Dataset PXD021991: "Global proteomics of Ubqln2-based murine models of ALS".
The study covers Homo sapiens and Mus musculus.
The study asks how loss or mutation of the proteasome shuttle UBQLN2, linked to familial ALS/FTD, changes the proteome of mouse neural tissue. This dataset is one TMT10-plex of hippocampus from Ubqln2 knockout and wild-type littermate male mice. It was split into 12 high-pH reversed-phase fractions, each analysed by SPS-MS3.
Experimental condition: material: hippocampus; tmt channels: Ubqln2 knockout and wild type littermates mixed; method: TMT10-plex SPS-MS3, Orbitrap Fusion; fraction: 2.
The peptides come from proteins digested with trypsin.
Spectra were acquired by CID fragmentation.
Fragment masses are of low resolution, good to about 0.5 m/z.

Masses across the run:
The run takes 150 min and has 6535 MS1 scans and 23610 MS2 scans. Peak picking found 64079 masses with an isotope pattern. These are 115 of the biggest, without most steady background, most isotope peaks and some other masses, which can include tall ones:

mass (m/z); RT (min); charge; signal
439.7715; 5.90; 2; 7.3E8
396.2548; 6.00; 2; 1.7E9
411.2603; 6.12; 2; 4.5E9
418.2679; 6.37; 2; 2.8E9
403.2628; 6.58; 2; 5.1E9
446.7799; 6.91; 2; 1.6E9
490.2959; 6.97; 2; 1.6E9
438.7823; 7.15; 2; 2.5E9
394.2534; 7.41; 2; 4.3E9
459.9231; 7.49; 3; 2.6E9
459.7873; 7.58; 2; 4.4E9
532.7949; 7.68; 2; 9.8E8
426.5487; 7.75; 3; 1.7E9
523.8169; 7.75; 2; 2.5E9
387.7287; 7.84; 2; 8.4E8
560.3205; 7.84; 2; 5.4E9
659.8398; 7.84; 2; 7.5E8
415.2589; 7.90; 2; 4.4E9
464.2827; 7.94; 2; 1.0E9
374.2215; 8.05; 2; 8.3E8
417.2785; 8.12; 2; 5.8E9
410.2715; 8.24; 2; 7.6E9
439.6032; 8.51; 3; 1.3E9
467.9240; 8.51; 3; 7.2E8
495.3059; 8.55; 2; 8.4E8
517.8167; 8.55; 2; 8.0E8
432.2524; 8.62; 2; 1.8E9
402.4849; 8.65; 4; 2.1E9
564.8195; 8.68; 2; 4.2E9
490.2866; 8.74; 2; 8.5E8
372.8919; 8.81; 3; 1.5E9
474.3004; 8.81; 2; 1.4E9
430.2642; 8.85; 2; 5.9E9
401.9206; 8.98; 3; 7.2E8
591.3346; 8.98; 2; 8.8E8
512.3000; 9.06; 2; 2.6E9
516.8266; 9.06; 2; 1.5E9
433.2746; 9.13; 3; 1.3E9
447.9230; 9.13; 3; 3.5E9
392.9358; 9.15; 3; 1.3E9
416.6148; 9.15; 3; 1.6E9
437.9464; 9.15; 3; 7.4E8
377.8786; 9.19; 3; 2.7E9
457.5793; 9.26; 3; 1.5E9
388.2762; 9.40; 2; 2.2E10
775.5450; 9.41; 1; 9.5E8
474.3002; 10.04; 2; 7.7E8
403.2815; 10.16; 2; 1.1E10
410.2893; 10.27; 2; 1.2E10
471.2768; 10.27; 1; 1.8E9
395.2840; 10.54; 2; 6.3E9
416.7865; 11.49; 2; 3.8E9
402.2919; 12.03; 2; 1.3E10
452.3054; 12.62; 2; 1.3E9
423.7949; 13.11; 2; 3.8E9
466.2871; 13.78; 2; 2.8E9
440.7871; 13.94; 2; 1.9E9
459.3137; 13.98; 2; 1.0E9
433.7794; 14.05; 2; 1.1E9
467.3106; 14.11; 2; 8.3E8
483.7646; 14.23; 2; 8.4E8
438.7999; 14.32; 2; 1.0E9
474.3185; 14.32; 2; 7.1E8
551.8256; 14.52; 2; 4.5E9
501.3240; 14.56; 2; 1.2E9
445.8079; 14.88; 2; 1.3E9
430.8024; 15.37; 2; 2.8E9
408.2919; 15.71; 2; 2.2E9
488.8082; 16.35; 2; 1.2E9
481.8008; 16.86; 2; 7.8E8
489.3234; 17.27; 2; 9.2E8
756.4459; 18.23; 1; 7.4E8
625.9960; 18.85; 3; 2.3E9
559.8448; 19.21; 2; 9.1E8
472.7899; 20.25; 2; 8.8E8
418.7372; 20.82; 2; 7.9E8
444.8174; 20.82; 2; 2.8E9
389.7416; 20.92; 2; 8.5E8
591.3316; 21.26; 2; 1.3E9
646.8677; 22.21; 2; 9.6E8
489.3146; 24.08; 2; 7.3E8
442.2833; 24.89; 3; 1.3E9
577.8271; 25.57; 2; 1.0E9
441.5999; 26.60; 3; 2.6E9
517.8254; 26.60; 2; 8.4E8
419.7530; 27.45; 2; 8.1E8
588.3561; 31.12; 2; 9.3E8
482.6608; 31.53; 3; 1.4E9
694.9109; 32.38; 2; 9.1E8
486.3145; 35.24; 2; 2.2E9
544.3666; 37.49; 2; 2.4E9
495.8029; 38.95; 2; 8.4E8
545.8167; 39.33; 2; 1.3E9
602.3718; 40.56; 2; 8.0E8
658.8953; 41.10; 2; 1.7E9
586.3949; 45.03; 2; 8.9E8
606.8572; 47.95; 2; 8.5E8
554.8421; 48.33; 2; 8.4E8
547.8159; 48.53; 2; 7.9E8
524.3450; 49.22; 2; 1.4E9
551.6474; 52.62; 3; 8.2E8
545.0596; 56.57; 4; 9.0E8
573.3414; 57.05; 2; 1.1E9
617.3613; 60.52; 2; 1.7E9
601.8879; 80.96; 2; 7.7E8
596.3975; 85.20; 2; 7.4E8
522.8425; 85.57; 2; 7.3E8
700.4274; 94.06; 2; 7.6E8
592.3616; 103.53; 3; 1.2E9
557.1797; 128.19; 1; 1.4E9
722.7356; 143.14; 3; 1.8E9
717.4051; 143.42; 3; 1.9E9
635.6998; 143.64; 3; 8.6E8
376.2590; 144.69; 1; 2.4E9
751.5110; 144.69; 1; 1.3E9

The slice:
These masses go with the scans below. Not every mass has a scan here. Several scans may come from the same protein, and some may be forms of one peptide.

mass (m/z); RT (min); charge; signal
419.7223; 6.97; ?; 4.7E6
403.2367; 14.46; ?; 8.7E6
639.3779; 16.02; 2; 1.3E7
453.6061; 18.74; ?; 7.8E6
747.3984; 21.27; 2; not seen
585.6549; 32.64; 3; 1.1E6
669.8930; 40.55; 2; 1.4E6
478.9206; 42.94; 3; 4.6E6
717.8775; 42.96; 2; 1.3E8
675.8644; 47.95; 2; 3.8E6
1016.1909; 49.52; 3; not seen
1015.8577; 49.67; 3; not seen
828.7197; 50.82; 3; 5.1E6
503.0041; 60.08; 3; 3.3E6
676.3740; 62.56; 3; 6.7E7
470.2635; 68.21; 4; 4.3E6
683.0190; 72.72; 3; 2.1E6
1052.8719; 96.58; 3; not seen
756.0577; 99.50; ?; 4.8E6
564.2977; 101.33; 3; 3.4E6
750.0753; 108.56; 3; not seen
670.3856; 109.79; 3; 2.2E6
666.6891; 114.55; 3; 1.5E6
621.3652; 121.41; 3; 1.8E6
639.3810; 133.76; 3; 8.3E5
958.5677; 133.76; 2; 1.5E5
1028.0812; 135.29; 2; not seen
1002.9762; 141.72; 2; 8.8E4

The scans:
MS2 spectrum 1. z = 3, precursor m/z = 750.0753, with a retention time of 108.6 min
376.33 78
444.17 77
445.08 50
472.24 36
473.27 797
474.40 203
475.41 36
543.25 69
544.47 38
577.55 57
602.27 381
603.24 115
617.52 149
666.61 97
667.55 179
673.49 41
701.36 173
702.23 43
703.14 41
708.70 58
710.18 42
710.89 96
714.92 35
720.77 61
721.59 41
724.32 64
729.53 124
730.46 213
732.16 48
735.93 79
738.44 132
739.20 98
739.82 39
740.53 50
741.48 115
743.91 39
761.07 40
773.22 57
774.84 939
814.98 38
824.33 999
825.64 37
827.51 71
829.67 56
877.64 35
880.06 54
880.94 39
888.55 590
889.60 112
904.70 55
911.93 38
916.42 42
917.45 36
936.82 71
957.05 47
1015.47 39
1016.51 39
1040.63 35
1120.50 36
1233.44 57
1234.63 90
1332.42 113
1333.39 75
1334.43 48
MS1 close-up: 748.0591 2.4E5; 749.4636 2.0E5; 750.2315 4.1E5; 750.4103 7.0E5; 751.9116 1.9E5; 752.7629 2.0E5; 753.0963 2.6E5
Fragment matches: b14²⁺ at 824.33 | b13²⁺ at 774.84 | y2 at 473.27 | b15²⁺ at 888.55 | y3 at 602.27 | y2 iso1 at 474.40 | y4 at 701.36 | b9²⁺ at 617.52 | y3 iso1 at 603.24 | b10²⁺ at 666.61 | y1 at 376.33 | y4 iso1 at 702.23 | y7 at 916.42 | y8 at 1015.47 | b8 at 1120.50
Proposed peptides:
#1 (tmt)-VTFPSDEDIVSGAVEPK(tmt) (99%)
Source protein: Protein phosphatase 1 regulatory subunit 37 (Ppp1r37, Q8BKR5)

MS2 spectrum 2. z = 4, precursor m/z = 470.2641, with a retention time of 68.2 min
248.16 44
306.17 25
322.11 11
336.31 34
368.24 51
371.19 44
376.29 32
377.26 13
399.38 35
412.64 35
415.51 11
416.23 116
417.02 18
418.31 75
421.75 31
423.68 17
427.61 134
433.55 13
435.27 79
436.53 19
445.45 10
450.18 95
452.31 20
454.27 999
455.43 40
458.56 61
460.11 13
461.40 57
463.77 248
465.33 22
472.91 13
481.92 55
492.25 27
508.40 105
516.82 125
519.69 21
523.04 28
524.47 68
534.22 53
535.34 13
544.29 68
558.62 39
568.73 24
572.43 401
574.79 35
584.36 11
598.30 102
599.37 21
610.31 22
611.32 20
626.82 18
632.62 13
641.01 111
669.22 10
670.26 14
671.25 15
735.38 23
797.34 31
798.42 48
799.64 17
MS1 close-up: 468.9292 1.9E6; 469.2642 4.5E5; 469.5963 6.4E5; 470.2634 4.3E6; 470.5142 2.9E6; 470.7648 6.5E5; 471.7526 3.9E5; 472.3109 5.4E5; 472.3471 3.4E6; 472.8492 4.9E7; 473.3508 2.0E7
Fragment matches: none
Proposed peptides: unknown

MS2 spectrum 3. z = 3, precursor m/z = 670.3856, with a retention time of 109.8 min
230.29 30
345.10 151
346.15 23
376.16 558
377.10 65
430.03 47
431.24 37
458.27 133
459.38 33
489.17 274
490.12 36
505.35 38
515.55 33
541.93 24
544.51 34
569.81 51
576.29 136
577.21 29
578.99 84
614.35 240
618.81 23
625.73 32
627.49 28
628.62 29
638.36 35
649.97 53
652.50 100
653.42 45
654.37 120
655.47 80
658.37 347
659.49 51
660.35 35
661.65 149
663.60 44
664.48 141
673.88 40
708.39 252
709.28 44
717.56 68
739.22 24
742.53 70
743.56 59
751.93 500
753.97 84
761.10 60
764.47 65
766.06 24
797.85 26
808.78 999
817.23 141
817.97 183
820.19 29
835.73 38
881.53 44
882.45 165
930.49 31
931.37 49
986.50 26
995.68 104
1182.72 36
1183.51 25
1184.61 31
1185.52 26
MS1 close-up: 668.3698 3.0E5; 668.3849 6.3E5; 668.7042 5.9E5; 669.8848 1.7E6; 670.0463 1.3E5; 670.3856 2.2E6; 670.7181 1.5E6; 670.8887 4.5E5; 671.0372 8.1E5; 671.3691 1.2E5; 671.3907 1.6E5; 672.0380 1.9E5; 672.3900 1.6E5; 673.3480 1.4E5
Fragment matches: b15-H2O²⁺ at 808.78 | y1 at 376.16 | b14-H2O²⁺ at 751.93 | y2 at 489.17 | b13-H2O²⁺ at 708.39 | b11-H2O²⁺ at 614.35 | p-H2O³⁺ at 664.48 | y3 or y10²⁺ at 576.29 | b7²⁺ at 458.27 | b10-H2O²⁺ at 578.99 | y1 iso1 at 377.10 | y5 at 764.47 | b12²⁺ at 673.88 | b8 at 986.50
Proposed peptides:
#1 (tmt)-EMALLAGATSATSSIK(tmt) (99%)
Source protein: E3 ubiquitin-protein ligase BRE1B (Rnf40, Q3U319)

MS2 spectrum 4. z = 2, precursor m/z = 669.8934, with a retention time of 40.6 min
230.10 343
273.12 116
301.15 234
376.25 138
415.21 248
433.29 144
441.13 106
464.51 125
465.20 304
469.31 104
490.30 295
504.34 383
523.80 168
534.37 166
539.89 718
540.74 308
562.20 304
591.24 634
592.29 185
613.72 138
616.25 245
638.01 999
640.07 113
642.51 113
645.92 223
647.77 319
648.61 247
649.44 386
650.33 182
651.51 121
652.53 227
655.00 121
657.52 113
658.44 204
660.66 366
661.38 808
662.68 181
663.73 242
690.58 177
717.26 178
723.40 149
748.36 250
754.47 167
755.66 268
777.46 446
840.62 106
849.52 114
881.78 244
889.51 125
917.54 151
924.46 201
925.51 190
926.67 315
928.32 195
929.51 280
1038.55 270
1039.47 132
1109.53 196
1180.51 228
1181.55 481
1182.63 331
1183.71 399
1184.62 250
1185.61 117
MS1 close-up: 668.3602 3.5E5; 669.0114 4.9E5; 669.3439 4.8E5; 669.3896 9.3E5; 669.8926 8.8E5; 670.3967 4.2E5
Fragment matches: y4 at 591.24 | y6 at 777.46 | b4 at 649.44 | p-H2O²⁺ at 660.66 | b3 at 562.20 | y3 at 490.30 | y8 at 1038.55 | b5 at 748.36 | b2 at 415.21 | b1 at 301.15 | y7 at 924.46 | y4 iso1 at 592.29 | b4 iso1 at 650.33 | a3 at 534.37 | y2 at 433.29 | y1 at 376.25 | y8 iso1 at 1039.47 | b7-NH3 at 889.51 | a1 at 273.12 | b6 at 849.52
Proposed peptides:
#1 (tmt)-ANFSVTGGK(tmt) (99%)
Source protein: WD repeat-containing protein 5 (Wdr5, P61965) (or a close relative)

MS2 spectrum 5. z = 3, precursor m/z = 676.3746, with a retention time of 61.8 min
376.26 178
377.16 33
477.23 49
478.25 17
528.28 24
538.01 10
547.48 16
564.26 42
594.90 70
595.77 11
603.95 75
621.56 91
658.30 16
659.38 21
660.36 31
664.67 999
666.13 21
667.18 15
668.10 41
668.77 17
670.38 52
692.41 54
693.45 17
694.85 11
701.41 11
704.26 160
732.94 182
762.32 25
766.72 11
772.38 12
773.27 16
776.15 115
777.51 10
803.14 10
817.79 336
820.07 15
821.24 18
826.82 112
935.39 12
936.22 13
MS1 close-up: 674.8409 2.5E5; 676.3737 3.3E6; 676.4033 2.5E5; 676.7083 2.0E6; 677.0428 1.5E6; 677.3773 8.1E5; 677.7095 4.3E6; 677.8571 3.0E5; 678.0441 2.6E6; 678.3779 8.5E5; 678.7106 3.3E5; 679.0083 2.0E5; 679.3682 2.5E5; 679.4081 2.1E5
Fragment matches: b14-H2O²⁺ at 817.79 | y1 at 376.26 | b11²⁺ at 704.26 | b13²⁺ or y13-H2O²⁺ at 776.15 | b9²⁺ at 603.95 | b9-H2O²⁺ at 594.90 | y5 at 692.41 | p-H2O³⁺ at 670.38 | y2 at 477.23 | y3 at 564.26 | y1 iso1 at 377.16 | b10-H2O²⁺ at 659.38 | y5 iso1 at 693.45 | y2 iso1 at 478.25
Proposed peptides:
#1 (tmt)-QTEIAYGTLEAGSTK(tmt) (99%)
Source protein: Glutamate receptor 1 (Gria1, P23818)

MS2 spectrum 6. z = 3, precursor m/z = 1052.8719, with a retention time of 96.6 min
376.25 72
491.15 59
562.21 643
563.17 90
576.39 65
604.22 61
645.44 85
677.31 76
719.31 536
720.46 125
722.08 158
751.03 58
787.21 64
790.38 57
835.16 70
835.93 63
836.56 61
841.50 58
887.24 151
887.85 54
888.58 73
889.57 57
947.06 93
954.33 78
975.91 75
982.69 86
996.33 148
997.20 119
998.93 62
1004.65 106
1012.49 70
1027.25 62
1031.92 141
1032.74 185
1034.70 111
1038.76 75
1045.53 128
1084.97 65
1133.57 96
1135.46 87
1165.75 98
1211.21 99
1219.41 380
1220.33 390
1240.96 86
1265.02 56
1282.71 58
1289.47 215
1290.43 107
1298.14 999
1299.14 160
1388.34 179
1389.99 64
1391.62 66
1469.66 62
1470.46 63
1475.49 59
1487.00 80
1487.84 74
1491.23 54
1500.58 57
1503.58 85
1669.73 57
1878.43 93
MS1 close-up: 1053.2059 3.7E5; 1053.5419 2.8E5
Fragment matches: b21²⁺ at 1298.14 | y3 at 562.21 | b4 at 719.31 | y20²⁺ at 1219.41 | y6 at 887.24 | b16²⁺ at 996.33 | b4 iso1 at 720.46 | b7 at 1004.65 | y8 at 1165.75 | b8 at 1133.57 | b15²⁺ at 947.06 | y3 iso1 at 563.17 | b18²⁺ at 1135.46 | b20²⁺ at 1240.96 | b9²⁺ at 645.44 | y4 at 677.31 | y1 at 376.25 | y16²⁺ at 1012.49 | a3 at 576.39 | y12²⁺ at 787.21 | b11-H2O at 1469.66 | b3 at 604.22 | y11 at 1475.49 | b2 at 491.15 | b13²⁺ at 841.50 | y5 at 790.38 | y13 at 1669.73
Proposed peptides:
#1 (tmt)-FNIDGNNERPTPPPNVDYPLDGEK(tmt) (99%)
Source protein: Actin-related protein 10 (Actr10, Q9QZB7)

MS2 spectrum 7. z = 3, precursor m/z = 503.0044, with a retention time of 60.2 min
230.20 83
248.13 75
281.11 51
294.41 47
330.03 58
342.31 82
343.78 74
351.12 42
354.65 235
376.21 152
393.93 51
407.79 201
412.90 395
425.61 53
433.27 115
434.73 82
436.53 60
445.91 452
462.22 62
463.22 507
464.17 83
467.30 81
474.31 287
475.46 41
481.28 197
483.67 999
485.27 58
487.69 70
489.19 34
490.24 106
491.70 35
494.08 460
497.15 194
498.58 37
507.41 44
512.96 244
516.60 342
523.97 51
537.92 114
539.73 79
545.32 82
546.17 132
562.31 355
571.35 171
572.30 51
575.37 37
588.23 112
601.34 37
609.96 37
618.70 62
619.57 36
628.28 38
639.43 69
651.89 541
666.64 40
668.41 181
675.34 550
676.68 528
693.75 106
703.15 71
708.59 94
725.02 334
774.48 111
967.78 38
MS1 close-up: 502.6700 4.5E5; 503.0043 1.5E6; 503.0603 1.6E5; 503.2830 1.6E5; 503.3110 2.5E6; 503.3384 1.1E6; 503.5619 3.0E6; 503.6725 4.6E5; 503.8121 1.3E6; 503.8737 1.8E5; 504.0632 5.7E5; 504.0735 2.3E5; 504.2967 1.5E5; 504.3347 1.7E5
Fragment matches: b3²⁺ at 407.79 | b4²⁺ at 481.28 | p-H2O³⁺ at 497.15 | b2-H2O at 668.41 | y1 at 376.21 | y3 at 546.17 | y2 at 433.27 | b5²⁺ at 537.92 | b2²⁺ at 343.78
Proposed peptides:
#1 (tmt)-K(tmt)VQFLGK(tmt) (90%)
Source protein: Trafficking protein particle complex subunit 2 (Trappc2, Q9CQP2)

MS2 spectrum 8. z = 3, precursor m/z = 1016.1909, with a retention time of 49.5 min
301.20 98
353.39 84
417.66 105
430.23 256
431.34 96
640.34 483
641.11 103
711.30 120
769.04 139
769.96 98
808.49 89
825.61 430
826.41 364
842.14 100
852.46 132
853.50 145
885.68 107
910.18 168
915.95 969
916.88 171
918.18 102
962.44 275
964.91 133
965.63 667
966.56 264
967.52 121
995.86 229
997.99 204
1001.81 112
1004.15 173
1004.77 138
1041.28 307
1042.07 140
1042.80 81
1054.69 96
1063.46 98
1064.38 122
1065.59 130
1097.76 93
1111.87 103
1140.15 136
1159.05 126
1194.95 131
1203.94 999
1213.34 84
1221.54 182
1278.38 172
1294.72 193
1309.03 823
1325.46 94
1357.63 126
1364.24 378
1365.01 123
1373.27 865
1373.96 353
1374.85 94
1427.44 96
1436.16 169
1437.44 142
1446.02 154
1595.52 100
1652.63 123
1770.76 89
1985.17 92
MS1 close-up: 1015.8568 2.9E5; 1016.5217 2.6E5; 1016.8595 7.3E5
Fragment matches: b25²⁺ at 1203.94 | y30³⁺ at 915.95 | y30²⁺ at 1373.27 | b27²⁺ at 1309.03 | b7 at 965.63 | y6 at 640.34 | y9 at 825.61 | y30-H2O²⁺ at 1364.24 | y24²⁺ at 1041.28 | y10 at 962.44 | b7 iso1 at 966.56 | y4 at 430.23 | y13 at 1221.54 | b30²⁺ at 1436.16 | b6 at 852.46 | b24-H2O²⁺ at 1159.05 | b28²⁺ at 1357.63 | y7 at 711.30 | y11 at 1063.46 | b1 at 301.20 | b30-H2O²⁺ at 1427.44 | y4 iso1 at 431.34 | y25²⁺ at 1097.76 | y9-NH3 or y27³⁺ at 808.49 | b21²⁺ at 1042.80
Proposed peptides:
#1 (tmt)-APPQTQLPSGASSGTGSASATHGGAPLPGTR as its M+1 isotope (60%)
#2 (tmt)-APPQTQ(deam)LPSGASSGTGSASATHGGAPLPGTR (15%)
#3 (tmt)-APPQ(deam)TQLPSGASSGTGSASATHGGAPLPGTR (10%)
#4 none of these (15%)
Source protein: Large proline-rich protein BAG6 (Bag6, Q9Z1R2)

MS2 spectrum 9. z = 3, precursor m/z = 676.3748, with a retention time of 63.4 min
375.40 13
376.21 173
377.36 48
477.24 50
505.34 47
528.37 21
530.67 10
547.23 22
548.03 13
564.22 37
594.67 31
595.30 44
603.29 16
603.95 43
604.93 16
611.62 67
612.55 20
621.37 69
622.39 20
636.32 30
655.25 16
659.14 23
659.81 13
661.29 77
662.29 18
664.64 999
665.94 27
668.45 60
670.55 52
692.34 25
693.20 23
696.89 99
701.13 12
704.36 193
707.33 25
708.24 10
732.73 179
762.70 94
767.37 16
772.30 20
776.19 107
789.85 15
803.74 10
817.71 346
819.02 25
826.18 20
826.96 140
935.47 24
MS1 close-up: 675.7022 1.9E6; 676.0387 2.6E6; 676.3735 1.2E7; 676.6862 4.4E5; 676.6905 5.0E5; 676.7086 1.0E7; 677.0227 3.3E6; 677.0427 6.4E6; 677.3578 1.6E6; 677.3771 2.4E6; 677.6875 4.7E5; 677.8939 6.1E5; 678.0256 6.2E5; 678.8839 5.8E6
The same precursor as scan 5, but 2 min later. The peaks in common include that scan's b9²⁺, b11²⁺, y1, y2, y3 and y5.
Fragment matches: b14-H2O²⁺ at 817.71 | b11²⁺ at 704.36 | b12²⁺ at 732.73 | y1 at 376.21 | b13²⁺ or y13-H2O²⁺ at 776.19 | y4 at 621.37 | b10²⁺ at 668.45 | y2 at 477.24 | y1 iso1 at 377.36 | b9²⁺ at 603.95 | y3 at 564.22 | y5 at 692.34 | b6 at 935.47 | y4 iso1 at 622.39 | b5 at 772.30
Proposed peptides:
#1 (tmt)-QTEIAYGTLEAGSTK(tmt) (99%)
Source protein: Glutamate receptor 1 (Gria1, P23818)

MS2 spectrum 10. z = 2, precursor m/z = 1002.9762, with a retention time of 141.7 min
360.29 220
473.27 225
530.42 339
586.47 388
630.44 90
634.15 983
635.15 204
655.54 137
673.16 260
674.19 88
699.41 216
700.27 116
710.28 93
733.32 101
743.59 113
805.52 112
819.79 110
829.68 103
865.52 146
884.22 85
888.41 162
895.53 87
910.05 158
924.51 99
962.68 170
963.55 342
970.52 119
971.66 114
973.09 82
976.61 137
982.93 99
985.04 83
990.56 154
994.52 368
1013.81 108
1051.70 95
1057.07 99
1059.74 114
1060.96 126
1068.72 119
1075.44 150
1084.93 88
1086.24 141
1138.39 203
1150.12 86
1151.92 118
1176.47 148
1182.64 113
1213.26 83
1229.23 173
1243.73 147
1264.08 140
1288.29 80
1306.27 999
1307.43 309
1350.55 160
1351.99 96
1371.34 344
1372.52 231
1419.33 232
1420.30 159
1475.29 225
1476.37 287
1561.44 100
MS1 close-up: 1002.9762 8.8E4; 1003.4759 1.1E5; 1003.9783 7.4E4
Fragment matches: y11 at 1306.27 | y5 at 634.15 | b5 at 586.47 | y11 iso1 at 1307.43 | b4 at 473.27 | b3 at 360.29 | b6 at 699.41 | y5 iso1 at 635.15 | b6 iso1 at 700.27 | y6 at 733.32 | y12²⁺ at 710.28 | b8 at 895.53
Proposed peptides:
#1 (ac)-MDALIIPVTM(ox)EVPC(cam)DSR (90%)
Source protein: Calcium-activated potassium channel subunit alpha-1 (Kcnma1, Q08460)

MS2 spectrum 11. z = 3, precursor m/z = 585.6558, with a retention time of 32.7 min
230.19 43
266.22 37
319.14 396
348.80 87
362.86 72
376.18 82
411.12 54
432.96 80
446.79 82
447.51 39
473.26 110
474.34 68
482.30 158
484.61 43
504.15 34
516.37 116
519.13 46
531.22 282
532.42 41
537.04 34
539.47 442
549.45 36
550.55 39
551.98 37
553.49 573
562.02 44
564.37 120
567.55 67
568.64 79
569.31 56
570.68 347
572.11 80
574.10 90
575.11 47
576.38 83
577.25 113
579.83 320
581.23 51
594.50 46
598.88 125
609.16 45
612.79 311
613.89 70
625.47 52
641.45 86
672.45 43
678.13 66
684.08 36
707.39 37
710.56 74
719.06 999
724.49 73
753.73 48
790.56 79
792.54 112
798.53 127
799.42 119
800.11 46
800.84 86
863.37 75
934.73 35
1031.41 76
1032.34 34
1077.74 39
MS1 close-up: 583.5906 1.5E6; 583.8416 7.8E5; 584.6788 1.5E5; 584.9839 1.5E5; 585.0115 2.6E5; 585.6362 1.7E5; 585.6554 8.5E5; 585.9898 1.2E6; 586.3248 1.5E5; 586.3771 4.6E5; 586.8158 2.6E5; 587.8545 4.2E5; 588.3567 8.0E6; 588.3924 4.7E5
Fragment matches: b12²⁺ at 719.06 | b9²⁺ at 539.47 | y3 at 319.14 | p-H2O³⁺ at 579.83 | b10²⁺ at 612.79 | y5 at 531.22 | b8²⁺ at 482.30 | y10²⁺ at 516.37 | y7 at 792.54 | b8-H2O²⁺ at 473.26 | b7²⁺ at 446.79 | y10 at 1031.41 | y8 at 863.37 | b5 at 724.49 | y5 iso1 at 532.42 | b9 at 1077.74 | y11²⁺ at 551.98 | b5-NH3 at 707.39 | y10 iso1 at 1032.34
Proposed peptides:
#1 (tmt)-RPAVAPAANFPDSGR (99%)
Source protein: Tubulin polyglutamylase complex subunit 1 (Tpgs1, Q99MS8)

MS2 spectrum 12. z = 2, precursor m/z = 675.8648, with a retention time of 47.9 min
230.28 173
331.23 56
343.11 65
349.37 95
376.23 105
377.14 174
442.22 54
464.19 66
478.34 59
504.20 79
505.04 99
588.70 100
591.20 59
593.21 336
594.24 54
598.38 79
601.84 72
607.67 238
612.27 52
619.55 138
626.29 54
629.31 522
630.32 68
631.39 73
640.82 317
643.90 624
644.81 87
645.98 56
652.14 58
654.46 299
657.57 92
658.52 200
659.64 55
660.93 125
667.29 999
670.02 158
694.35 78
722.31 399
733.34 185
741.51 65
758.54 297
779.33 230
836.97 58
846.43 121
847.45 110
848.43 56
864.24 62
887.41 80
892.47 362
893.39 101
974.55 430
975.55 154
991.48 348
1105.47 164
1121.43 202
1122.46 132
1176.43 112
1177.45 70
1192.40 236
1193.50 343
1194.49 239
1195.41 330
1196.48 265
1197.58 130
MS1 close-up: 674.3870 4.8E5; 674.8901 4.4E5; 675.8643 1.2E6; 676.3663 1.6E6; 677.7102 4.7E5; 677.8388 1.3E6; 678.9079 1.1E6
Fragment matches: p-H2O²⁺ at 667.29 | y6 at 629.31 | y9 at 974.55 | b4 at 722.31 | b6 at 892.47 | b7 at 991.48 | b3 at 593.21 | y7 at 758.54 | b5 at 779.33 | b1 at 377.14 | b8 at 1105.47 | y9 iso1 at 975.55 | b9 at 1176.43 | b6 iso1 at 893.39 | a1 at 349.37 | y8 at 887.41 | a4 at 694.35 | b9 iso1 at 1177.45 | y6 iso1 at 630.32 | b2 at 464.19 | y3-NH3 at 343.11 | b3 iso1 at 594.24 | y4-NH3 at 442.22 | y6-NH3 at 612.27
Proposed peptides:
#1 (tmt)-FSEEGLVNAR (99%)
Source protein: Teneurin-1 (Tenm1, Q9WTS4)

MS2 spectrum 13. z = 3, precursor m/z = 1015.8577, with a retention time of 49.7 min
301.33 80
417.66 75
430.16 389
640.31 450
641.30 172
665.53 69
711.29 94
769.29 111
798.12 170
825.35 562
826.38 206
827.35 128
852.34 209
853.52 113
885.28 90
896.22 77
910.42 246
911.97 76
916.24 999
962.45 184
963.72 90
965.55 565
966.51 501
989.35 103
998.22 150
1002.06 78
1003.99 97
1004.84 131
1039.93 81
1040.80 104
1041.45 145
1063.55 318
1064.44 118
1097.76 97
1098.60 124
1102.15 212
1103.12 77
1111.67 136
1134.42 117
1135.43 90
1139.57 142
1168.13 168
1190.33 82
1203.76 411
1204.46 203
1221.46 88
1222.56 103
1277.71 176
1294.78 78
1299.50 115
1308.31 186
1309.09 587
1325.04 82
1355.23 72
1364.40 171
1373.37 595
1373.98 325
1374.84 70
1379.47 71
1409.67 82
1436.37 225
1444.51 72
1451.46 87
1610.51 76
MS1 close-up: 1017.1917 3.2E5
Fragment matches: y30³⁺ at 916.24 | y30²⁺ at 1373.37 | b27²⁺ at 1309.09 | b7 at 965.55 | y9 at 825.35 | y6 at 640.31 | b25²⁺ at 1203.76 | y4 at 430.16 | y11 at 1063.55 | b30²⁺ at 1436.37 | b22-H2O²⁺ at 1102.15 | b6 at 852.34 | y9 iso1 at 826.38 | y13-NH3 at 1204.46 | y10 at 962.45 | b11 at 1277.71 | y6 iso1 at 641.30 | y18²⁺ at 798.12 | b24²⁺ at 1168.13 | y24²⁺ at 1041.45 | b23²⁺ at 1139.57 | y11 iso1 at 1064.44 | y12 at 1134.42 | b27-H2O²⁺ at 1299.50 | b6 iso1 at 853.52 | y17²⁺ at 769.29 | y25²⁺ at 1097.76 | y7 at 711.29 | y12 iso1 at 1135.43 | y20²⁺ at 885.28 | y13 at 1221.46 | y29²⁺ at 1325.04 | b1 at 301.33 | y15 at 1379.47
Proposed peptides:
#1 (tmt)-APPQTQLPSGASSGTGSASATHGGAPLPGTR (99%)
Source protein: Large proline-rich protein BAG6 (Bag6, Q9Z1R2)

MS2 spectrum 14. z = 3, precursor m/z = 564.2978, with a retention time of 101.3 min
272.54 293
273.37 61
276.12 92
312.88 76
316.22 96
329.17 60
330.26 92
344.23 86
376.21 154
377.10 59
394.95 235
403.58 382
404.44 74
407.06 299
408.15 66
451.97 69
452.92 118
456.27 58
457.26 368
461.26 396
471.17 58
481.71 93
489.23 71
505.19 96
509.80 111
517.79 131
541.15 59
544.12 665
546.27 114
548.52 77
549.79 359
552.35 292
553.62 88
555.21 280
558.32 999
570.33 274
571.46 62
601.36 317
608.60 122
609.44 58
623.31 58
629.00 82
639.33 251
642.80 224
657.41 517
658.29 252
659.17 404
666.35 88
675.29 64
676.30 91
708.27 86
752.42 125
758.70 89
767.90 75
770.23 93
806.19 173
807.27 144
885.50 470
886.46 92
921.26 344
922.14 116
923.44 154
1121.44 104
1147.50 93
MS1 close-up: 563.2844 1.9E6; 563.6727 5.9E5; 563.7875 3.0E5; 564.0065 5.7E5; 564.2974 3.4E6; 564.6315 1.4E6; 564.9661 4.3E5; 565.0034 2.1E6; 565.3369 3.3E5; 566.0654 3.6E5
Fragment matches: p-H2O³⁺ at 558.32 | y4 at 544.12 | b4 at 657.41 | b6 at 885.50 | y5 at 659.17 | y7²⁺ at 461.26 | y6²⁺ at 403.58 | b2 at 457.26 | y7 at 921.26 | y3 at 407.06 | y4²⁺ at 272.54 | b3-H2O or y9-H2O²⁺ at 552.35 | b3 at 570.33 | b4 iso1 at 658.29 | b4-H2O at 639.33 | b9²⁺ at 642.80 | y6 at 806.19 | y8²⁺ at 517.79 | b5-H2O at 752.42 | y7 iso1 at 922.14 | y9 at 1121.44 | a1 at 316.22 | b8 at 1147.50 | b5 at 770.23 | b6 iso1 at 886.46 | y5²⁺ at 330.26 | y2 at 276.12 | b11²⁺ at 758.70 | b1 at 344.23 | b10²⁺ at 708.27 | y3 iso1 at 408.15 | b3 iso1 at 571.46
Proposed peptides:
#1 (tmt)-NLLSIDFDHMTR (99%)
Source protein: Teneurin-1 (Tenm1, Q9WTS4)

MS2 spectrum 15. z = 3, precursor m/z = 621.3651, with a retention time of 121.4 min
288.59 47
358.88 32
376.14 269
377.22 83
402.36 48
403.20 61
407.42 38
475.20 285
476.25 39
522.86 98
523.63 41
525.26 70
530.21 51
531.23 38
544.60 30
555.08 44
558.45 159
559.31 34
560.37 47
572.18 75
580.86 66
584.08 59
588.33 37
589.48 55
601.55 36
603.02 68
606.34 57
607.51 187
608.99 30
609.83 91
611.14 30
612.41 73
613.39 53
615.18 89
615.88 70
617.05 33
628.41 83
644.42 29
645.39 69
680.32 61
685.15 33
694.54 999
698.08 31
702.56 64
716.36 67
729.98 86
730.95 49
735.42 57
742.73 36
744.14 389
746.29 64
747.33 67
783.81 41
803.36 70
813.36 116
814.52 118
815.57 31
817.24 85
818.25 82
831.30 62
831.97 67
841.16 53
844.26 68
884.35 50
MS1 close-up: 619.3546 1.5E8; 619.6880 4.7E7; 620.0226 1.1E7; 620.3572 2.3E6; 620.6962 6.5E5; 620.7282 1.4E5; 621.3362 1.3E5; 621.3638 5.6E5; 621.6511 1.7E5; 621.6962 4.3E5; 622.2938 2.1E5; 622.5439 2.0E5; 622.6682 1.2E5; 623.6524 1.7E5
Fragment matches: b10²⁺ at 694.54 | b11²⁺ at 744.14 | y2 at 475.20 | y1 at 376.14 | y1 iso1 at 377.22 | y5 at 803.36 | y2 iso1 at 476.25 | y3 at 588.33
Proposed peptides:
#1 (tmt)-QTLEMNLTNLVK(tmt) (95%)
Source protein: Probable E3 ubiquitin-protein ligase MID2 (Mid2, Q9QUS6)

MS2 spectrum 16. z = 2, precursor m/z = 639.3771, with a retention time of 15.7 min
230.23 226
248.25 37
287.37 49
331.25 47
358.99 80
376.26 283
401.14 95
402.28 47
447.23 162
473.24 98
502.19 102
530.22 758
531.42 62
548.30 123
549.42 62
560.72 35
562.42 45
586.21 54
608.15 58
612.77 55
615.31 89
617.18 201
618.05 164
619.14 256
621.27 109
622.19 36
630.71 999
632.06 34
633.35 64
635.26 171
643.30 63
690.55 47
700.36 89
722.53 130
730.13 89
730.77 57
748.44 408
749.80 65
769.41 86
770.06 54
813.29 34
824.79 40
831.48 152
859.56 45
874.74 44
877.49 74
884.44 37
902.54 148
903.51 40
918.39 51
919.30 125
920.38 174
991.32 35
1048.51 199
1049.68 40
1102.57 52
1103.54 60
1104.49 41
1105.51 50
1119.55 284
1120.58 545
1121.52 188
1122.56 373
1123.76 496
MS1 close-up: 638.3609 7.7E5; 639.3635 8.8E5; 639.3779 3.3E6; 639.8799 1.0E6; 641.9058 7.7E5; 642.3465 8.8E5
Fragment matches: p-H2O²⁺ at 630.71 | b3 at 530.22 | y5 at 748.44 | y1 at 376.26 | y4 at 635.26 | y2 at 447.23 | b6 at 831.48 | b7 at 902.54 | y3 at 548.30 | a3 at 502.19 | b2 at 401.14 | a4 at 615.31 | y6 at 877.49 | b4 at 643.30 | y6-H2O at 859.56 | b7 iso1 at 903.51 | b7-H2O at 884.44 | b6-H2O at 813.29
Proposed peptides:
#1 (tmt)-GNEISTAK(tmt) (99%)
Source protein: Structural maintenance of chromosomes flexible hinge domain-containing protein 1 (Smchd1, Q6P5D8)

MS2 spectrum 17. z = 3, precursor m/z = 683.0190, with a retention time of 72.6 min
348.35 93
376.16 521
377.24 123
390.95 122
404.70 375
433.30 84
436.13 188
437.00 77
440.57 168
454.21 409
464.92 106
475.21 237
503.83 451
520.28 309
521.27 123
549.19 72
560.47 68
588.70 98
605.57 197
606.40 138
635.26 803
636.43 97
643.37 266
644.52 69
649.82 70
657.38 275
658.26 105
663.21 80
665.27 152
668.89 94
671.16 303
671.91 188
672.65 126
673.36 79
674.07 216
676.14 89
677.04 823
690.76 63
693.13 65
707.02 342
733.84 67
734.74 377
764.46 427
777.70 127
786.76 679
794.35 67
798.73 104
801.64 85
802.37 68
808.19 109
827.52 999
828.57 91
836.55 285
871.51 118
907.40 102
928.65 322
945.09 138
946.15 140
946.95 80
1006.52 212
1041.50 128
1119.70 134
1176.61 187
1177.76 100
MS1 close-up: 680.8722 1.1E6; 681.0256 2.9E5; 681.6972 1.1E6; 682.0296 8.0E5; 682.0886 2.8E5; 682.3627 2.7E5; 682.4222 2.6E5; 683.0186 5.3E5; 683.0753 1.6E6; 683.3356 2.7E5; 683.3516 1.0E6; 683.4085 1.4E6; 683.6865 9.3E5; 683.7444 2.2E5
Fragment matches: b13-H2O²⁺ at 827.52 | p-H2O³⁺ at 677.04 | b12²⁺ at 786.76 | y1 at 376.16 | b4 at 707.02 | y10²⁺ at 671.16 | b13²⁺ or y13-NH3²⁺ at 836.55 | y2 at 475.21 | y1 iso1 at 377.24 | y4-NH3 at 673.36 | b8-H2O²⁺ at 549.19 | y5-NH3 at 802.37
Proposed peptides:
#1 (tmt)-ETSC(cam)SFSSLENTVK(tmt) (90%)
Source protein: Interactor protein for cytohesin exchange factors 1 (Ipcef1, Q5DU31)

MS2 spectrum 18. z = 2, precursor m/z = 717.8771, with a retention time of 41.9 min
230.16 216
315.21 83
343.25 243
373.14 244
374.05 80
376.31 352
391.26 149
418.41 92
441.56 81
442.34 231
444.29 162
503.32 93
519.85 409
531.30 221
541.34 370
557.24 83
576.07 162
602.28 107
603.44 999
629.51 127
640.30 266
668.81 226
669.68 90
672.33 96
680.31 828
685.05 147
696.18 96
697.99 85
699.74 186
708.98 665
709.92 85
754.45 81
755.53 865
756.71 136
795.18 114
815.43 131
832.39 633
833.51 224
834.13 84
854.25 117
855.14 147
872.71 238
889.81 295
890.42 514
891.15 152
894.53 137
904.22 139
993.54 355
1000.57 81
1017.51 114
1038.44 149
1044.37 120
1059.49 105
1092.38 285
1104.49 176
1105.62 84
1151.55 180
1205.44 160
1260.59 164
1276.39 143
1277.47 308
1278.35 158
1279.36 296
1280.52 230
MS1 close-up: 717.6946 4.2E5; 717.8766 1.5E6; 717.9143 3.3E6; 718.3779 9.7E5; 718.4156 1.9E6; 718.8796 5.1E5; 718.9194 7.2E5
Fragment matches: b5 at 755.53 | y5 at 680.31 | p-H2O²⁺ at 708.98 | b3 at 541.34 | y8 at 993.54 | y9 at 1092.38 | y3-H2O at 373.14 | b1 at 343.25 | b2 at 442.34 | b9 at 1260.59 | y3 at 391.26 | b5 iso1 at 756.71 | y6 at 795.18 | a1 at 315.21 | y3-H2O iso1 at 374.05
Proposed peptides:
#1 (tmt)-LVVVDC(cam)ESER (99%)
Source protein: Glutamate receptor 1 (Gria1, P23818)

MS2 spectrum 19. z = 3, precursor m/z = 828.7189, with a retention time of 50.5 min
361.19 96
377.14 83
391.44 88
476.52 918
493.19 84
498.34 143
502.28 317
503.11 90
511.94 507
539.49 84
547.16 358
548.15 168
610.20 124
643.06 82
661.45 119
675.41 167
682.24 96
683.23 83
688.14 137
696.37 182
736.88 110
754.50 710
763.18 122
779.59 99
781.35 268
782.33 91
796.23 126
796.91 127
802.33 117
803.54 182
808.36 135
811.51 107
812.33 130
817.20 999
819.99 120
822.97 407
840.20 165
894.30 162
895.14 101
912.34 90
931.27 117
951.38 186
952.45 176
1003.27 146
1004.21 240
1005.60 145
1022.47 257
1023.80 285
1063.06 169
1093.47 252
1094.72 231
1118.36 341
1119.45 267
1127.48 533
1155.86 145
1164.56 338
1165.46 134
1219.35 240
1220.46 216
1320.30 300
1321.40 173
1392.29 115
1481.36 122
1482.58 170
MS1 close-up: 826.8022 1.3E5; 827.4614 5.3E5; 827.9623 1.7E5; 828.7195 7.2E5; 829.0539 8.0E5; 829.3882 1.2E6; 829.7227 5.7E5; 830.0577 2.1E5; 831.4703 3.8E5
Fragment matches: b18²⁺ at 1127.48 | y14³⁺ or b7²⁺ at 511.94 | b8²⁺ at 547.16 | y9 at 1118.36 | b9 at 1164.56 | y8²⁺ at 502.28 | y11 at 1320.30 | b4 at 781.35 | y9 iso1 at 1119.45 | b7 at 1022.47 | b8 at 1093.47 | y10 at 1219.35 | y10 iso1 at 1220.46 | b6 at 951.38 | y12²⁺ at 696.37 | y11 iso1 at 1321.40 | y7 at 840.20 | b5 at 894.30 | y8 at 1003.27 | b9 iso1 at 1165.46 | y15²⁺ at 796.23 | y10²⁺ at 610.20 | b5 iso1 at 895.14 | y3 at 361.19 | b3 at 682.24 | b4 iso1 at 782.33
Proposed peptides:
#1 (tmt)-YC(cam)EVLGAAATTDYNNNHEGR (99%)
Source protein: Large proline-rich protein BAG6 (Bag6, Q9Z1R2)

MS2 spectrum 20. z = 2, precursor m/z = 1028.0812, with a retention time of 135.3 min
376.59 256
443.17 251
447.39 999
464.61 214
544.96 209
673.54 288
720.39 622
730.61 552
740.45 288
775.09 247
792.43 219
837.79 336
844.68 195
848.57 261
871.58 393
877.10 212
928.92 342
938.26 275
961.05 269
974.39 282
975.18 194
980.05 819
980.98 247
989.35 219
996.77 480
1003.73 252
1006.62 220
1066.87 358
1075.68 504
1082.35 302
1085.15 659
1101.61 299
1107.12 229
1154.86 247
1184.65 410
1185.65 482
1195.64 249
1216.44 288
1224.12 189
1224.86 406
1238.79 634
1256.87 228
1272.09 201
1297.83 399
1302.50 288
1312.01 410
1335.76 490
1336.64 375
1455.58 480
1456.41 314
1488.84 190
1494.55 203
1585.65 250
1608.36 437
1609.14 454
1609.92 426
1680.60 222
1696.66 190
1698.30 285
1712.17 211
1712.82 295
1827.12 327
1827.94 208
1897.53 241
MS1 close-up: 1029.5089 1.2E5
Fragment matches: y2 at 447.39 | y5 at 720.39 | b8 at 1075.68 | b10 at 1335.76 | y12 at 1455.58 | y9 at 1184.65 | y10 at 1297.83 | b6 at 871.58 | b10 iso1 at 1336.64 | y12 iso1 at 1456.41 | y14 at 1712.82 | b5-H2O at 740.45
Proposed peptides:
#1 (tmt)-IQEGTLGFFIASDAK(tmt) (99%)
Source protein: Calcium-activated potassium channel subunit alpha-1 (Kcnma1, Q08460)

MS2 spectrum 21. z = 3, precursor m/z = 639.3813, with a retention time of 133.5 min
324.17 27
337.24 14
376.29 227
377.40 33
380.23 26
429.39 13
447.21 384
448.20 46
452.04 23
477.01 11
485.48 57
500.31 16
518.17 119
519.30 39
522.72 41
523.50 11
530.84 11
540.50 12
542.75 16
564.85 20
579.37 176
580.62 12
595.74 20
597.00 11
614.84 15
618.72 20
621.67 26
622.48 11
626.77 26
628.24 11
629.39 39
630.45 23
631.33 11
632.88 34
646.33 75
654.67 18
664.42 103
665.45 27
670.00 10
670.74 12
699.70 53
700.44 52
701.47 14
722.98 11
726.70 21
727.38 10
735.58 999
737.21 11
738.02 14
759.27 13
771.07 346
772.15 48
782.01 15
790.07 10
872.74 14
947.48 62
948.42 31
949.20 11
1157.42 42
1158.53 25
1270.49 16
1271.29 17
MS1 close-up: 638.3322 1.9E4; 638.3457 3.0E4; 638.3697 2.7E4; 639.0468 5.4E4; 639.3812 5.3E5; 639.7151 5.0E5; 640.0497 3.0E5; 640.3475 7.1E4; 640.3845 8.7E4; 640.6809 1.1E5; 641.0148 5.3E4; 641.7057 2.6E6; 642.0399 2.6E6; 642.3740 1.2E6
Fragment matches: b12²⁺ at 735.58 | y2 at 447.21 | b13²⁺ at 771.07 | y1 at 376.29 | b9²⁺ at 579.37 | y3 at 518.17 | b4 at 664.42 | b7 at 947.48 | y7²⁺ at 485.48 | y2 iso1 at 448.20 | b9 at 1157.42 | b8²⁺ at 522.72 | y3 iso1 at 519.30 | y4-NH3 at 629.39 | y1 iso1 at 377.40 | b7 iso1 at 948.42 | b4 iso1 at 665.45 | y5²⁺ at 380.23 | b9 iso1 at 1158.53
Proposed peptides:
#1 (tmt)-SFSLPADPILQAAK(tmt) (99%)
Source protein: Protein phosphatase 1 regulatory subunit 3G (Ppp1r3g, Q9CW07)

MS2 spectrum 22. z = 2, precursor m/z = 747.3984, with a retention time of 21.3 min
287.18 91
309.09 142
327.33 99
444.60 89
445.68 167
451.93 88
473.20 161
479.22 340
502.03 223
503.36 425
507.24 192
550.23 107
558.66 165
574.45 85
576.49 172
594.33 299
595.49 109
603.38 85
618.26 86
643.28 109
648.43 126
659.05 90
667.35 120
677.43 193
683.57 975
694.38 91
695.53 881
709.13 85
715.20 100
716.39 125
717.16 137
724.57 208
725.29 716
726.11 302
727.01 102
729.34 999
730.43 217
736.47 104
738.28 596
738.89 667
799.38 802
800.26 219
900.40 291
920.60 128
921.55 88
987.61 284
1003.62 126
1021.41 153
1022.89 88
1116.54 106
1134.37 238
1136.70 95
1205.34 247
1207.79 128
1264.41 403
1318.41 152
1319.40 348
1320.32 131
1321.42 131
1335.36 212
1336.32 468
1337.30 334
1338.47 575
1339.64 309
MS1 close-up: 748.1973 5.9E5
Fragment matches: b5 at 695.53 | y7 at 799.38 | p-H2O²⁺ at 738.28 | b11 at 1319.40 | a3 at 479.22 | b4 at 594.33 | y8 at 900.40 | y9 at 987.61 | b9 at 1134.37 | y7 iso1 at 800.26 | b3 at 507.24 | y4 at 473.20 | b8 at 1021.41 | b11 iso1 at 1320.32 | a5 at 667.35 | b4 iso1 at 595.49 | b9-H2O at 1116.54 | b1 at 287.18 | y5 at 574.45
Proposed peptides:
#1 (tmt)-GGYSTPQTLANR (99%)
Source protein: Calcium-activated potassium channel subunit alpha-1 (Kcnma1, Q08460)

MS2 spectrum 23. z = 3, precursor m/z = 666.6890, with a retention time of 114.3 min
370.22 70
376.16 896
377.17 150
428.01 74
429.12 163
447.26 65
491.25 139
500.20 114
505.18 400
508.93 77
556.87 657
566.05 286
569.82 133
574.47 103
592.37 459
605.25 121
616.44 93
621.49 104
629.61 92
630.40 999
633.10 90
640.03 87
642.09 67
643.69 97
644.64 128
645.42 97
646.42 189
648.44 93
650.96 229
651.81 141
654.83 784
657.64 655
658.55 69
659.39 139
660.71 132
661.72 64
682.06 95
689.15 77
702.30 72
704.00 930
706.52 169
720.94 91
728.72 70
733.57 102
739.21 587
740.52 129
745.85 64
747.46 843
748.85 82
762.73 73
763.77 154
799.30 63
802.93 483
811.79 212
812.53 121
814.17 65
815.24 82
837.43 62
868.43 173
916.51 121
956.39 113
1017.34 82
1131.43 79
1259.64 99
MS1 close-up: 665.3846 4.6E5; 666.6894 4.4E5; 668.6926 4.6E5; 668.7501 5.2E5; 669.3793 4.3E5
Fragment matches: b9²⁺ at 630.40 | b10²⁺ at 704.00 | y1 at 376.16 | b11²⁺ at 747.46 | b8-H2O²⁺ at 556.87 | y4 at 739.21 | b12-H2O²⁺ at 802.93 | y3 or y8²⁺ at 592.37 | y2 at 505.18 | b8²⁺ at 566.05 | b12²⁺ at 811.79 | y5 at 868.43 | y1 iso1 at 377.17 | y6²⁺ at 491.25 | p-H2O³⁺ at 660.71 | b6 at 916.51 | b3 at 605.25 | b7-H2O²⁺ at 500.20 | b9-H2O²⁺ at 621.49 | b9 at 1259.64 | b7 at 1017.34 | b5 at 815.24 | b4 at 702.30 | y4²⁺ at 370.22
Proposed peptides:
#1 (tmt)-DMEPLTTLEFSEK(tmt) (99%)
Source protein: Receptor-type tyrosine-protein phosphatase delta (Ptprd, Q64487)

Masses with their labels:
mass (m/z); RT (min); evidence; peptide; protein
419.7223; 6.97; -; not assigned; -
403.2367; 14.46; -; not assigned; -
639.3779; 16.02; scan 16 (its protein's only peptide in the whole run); (tmt)-GNEISTAK(tmt); Smchd1 (rests on one peptide)
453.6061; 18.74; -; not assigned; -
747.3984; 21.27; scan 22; (tmt)-GGYSTPQTLANR; Kcnma1
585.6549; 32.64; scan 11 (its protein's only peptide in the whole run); (tmt)-RPAVAPAANFPDSGR; Tpgs1 (rests on one peptide)
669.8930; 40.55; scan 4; (tmt)-ANFSVTGGK(tmt); Wdr5 (or a close relative)
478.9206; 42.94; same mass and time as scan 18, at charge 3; (tmt)-LVVVDC(cam)ESER; Gria1
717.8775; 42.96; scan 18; (tmt)-LVVVDC(cam)ESER; Gria1
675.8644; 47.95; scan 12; (tmt)-FSEEGLVNAR; Tenm1
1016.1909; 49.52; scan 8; (tmt)-APPQTQLPSGASSGTGSASATHGGAPLPGTR as its M+1 isotope (modification uncertain); Bag6
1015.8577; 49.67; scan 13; (tmt)-APPQTQLPSGASSGTGSASATHGGAPLPGTR; Bag6
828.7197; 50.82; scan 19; (tmt)-YC(cam)EVLGAAATTDYNNNHEGR; Bag6
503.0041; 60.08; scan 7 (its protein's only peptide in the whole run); (tmt)-K(tmt)VQFLGK(tmt); Trappc2 (rests on one peptide)
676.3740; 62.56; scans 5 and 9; (tmt)-QTEIAYGTLEAGSTK(tmt); Gria1
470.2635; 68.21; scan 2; not assigned; -
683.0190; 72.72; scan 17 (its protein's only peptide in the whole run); (tmt)-ETSC(cam)SFSSLENTVK(tmt); Ipcef1 (rests on one peptide)
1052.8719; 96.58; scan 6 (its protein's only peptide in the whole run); (tmt)-FNIDGNNERPTPPPNVDYPLDGEK(tmt); Actr10 (rests on one peptide)
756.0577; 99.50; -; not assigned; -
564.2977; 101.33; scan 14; (tmt)-NLLSIDFDHMTR; Tenm1
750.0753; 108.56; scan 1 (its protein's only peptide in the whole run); (tmt)-VTFPSDEDIVSGAVEPK(tmt); Ppp1r37 (rests on one peptide)
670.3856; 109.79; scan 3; (tmt)-EMALLAGATSATSSIK(tmt); Rnf40
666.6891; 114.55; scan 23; (tmt)-DMEPLTTLEFSEK(tmt); Ptprd
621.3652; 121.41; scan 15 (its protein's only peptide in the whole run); (tmt)-QTLEMNLTNLVK(tmt); Mid2 (rests on one peptide)
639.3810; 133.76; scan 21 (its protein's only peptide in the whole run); (tmt)-SFSLPADPILQAAK(tmt); Ppp1r3g (rests on one peptide)
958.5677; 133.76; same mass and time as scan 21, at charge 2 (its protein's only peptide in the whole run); (tmt)-SFSLPADPILQAAK(tmt); Ppp1r3g (rests on one peptide)
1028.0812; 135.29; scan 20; (tmt)-IQEGTLGFFIASDAK(tmt); Kcnma1
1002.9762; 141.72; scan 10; (ac)-MDALIIPVTM(ox)EVPC(cam)DSR; Kcnma1

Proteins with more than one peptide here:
- Scans 5, 9 and 18: 2 peptides of Glutamate receptor 1 (Gria1, P23818). These scans cover residues 199-208 and 656-670 of its 907 residues.
- Scans 8, 13 and 19: 2 peptides of Large proline-rich protein BAG6 (Bag6, Q9Z1R2). These scans cover residues 88-118 and 298-317 of its 1154 residues.
- Scans 10, 20 and 22: 3 peptides of Calcium-activated potassium channel subunit alpha-1 (Kcnma1, Q08460). These scans cover residues 66-82, 658-672 and 1057-1068 of its 1209 residues.
- Scans 12 and 14: 2 peptides of Teneurin-1 (Tenm1, Q9WTS4). These scans cover residues 1801-1812 and 2035-2044 of its 2731 residues.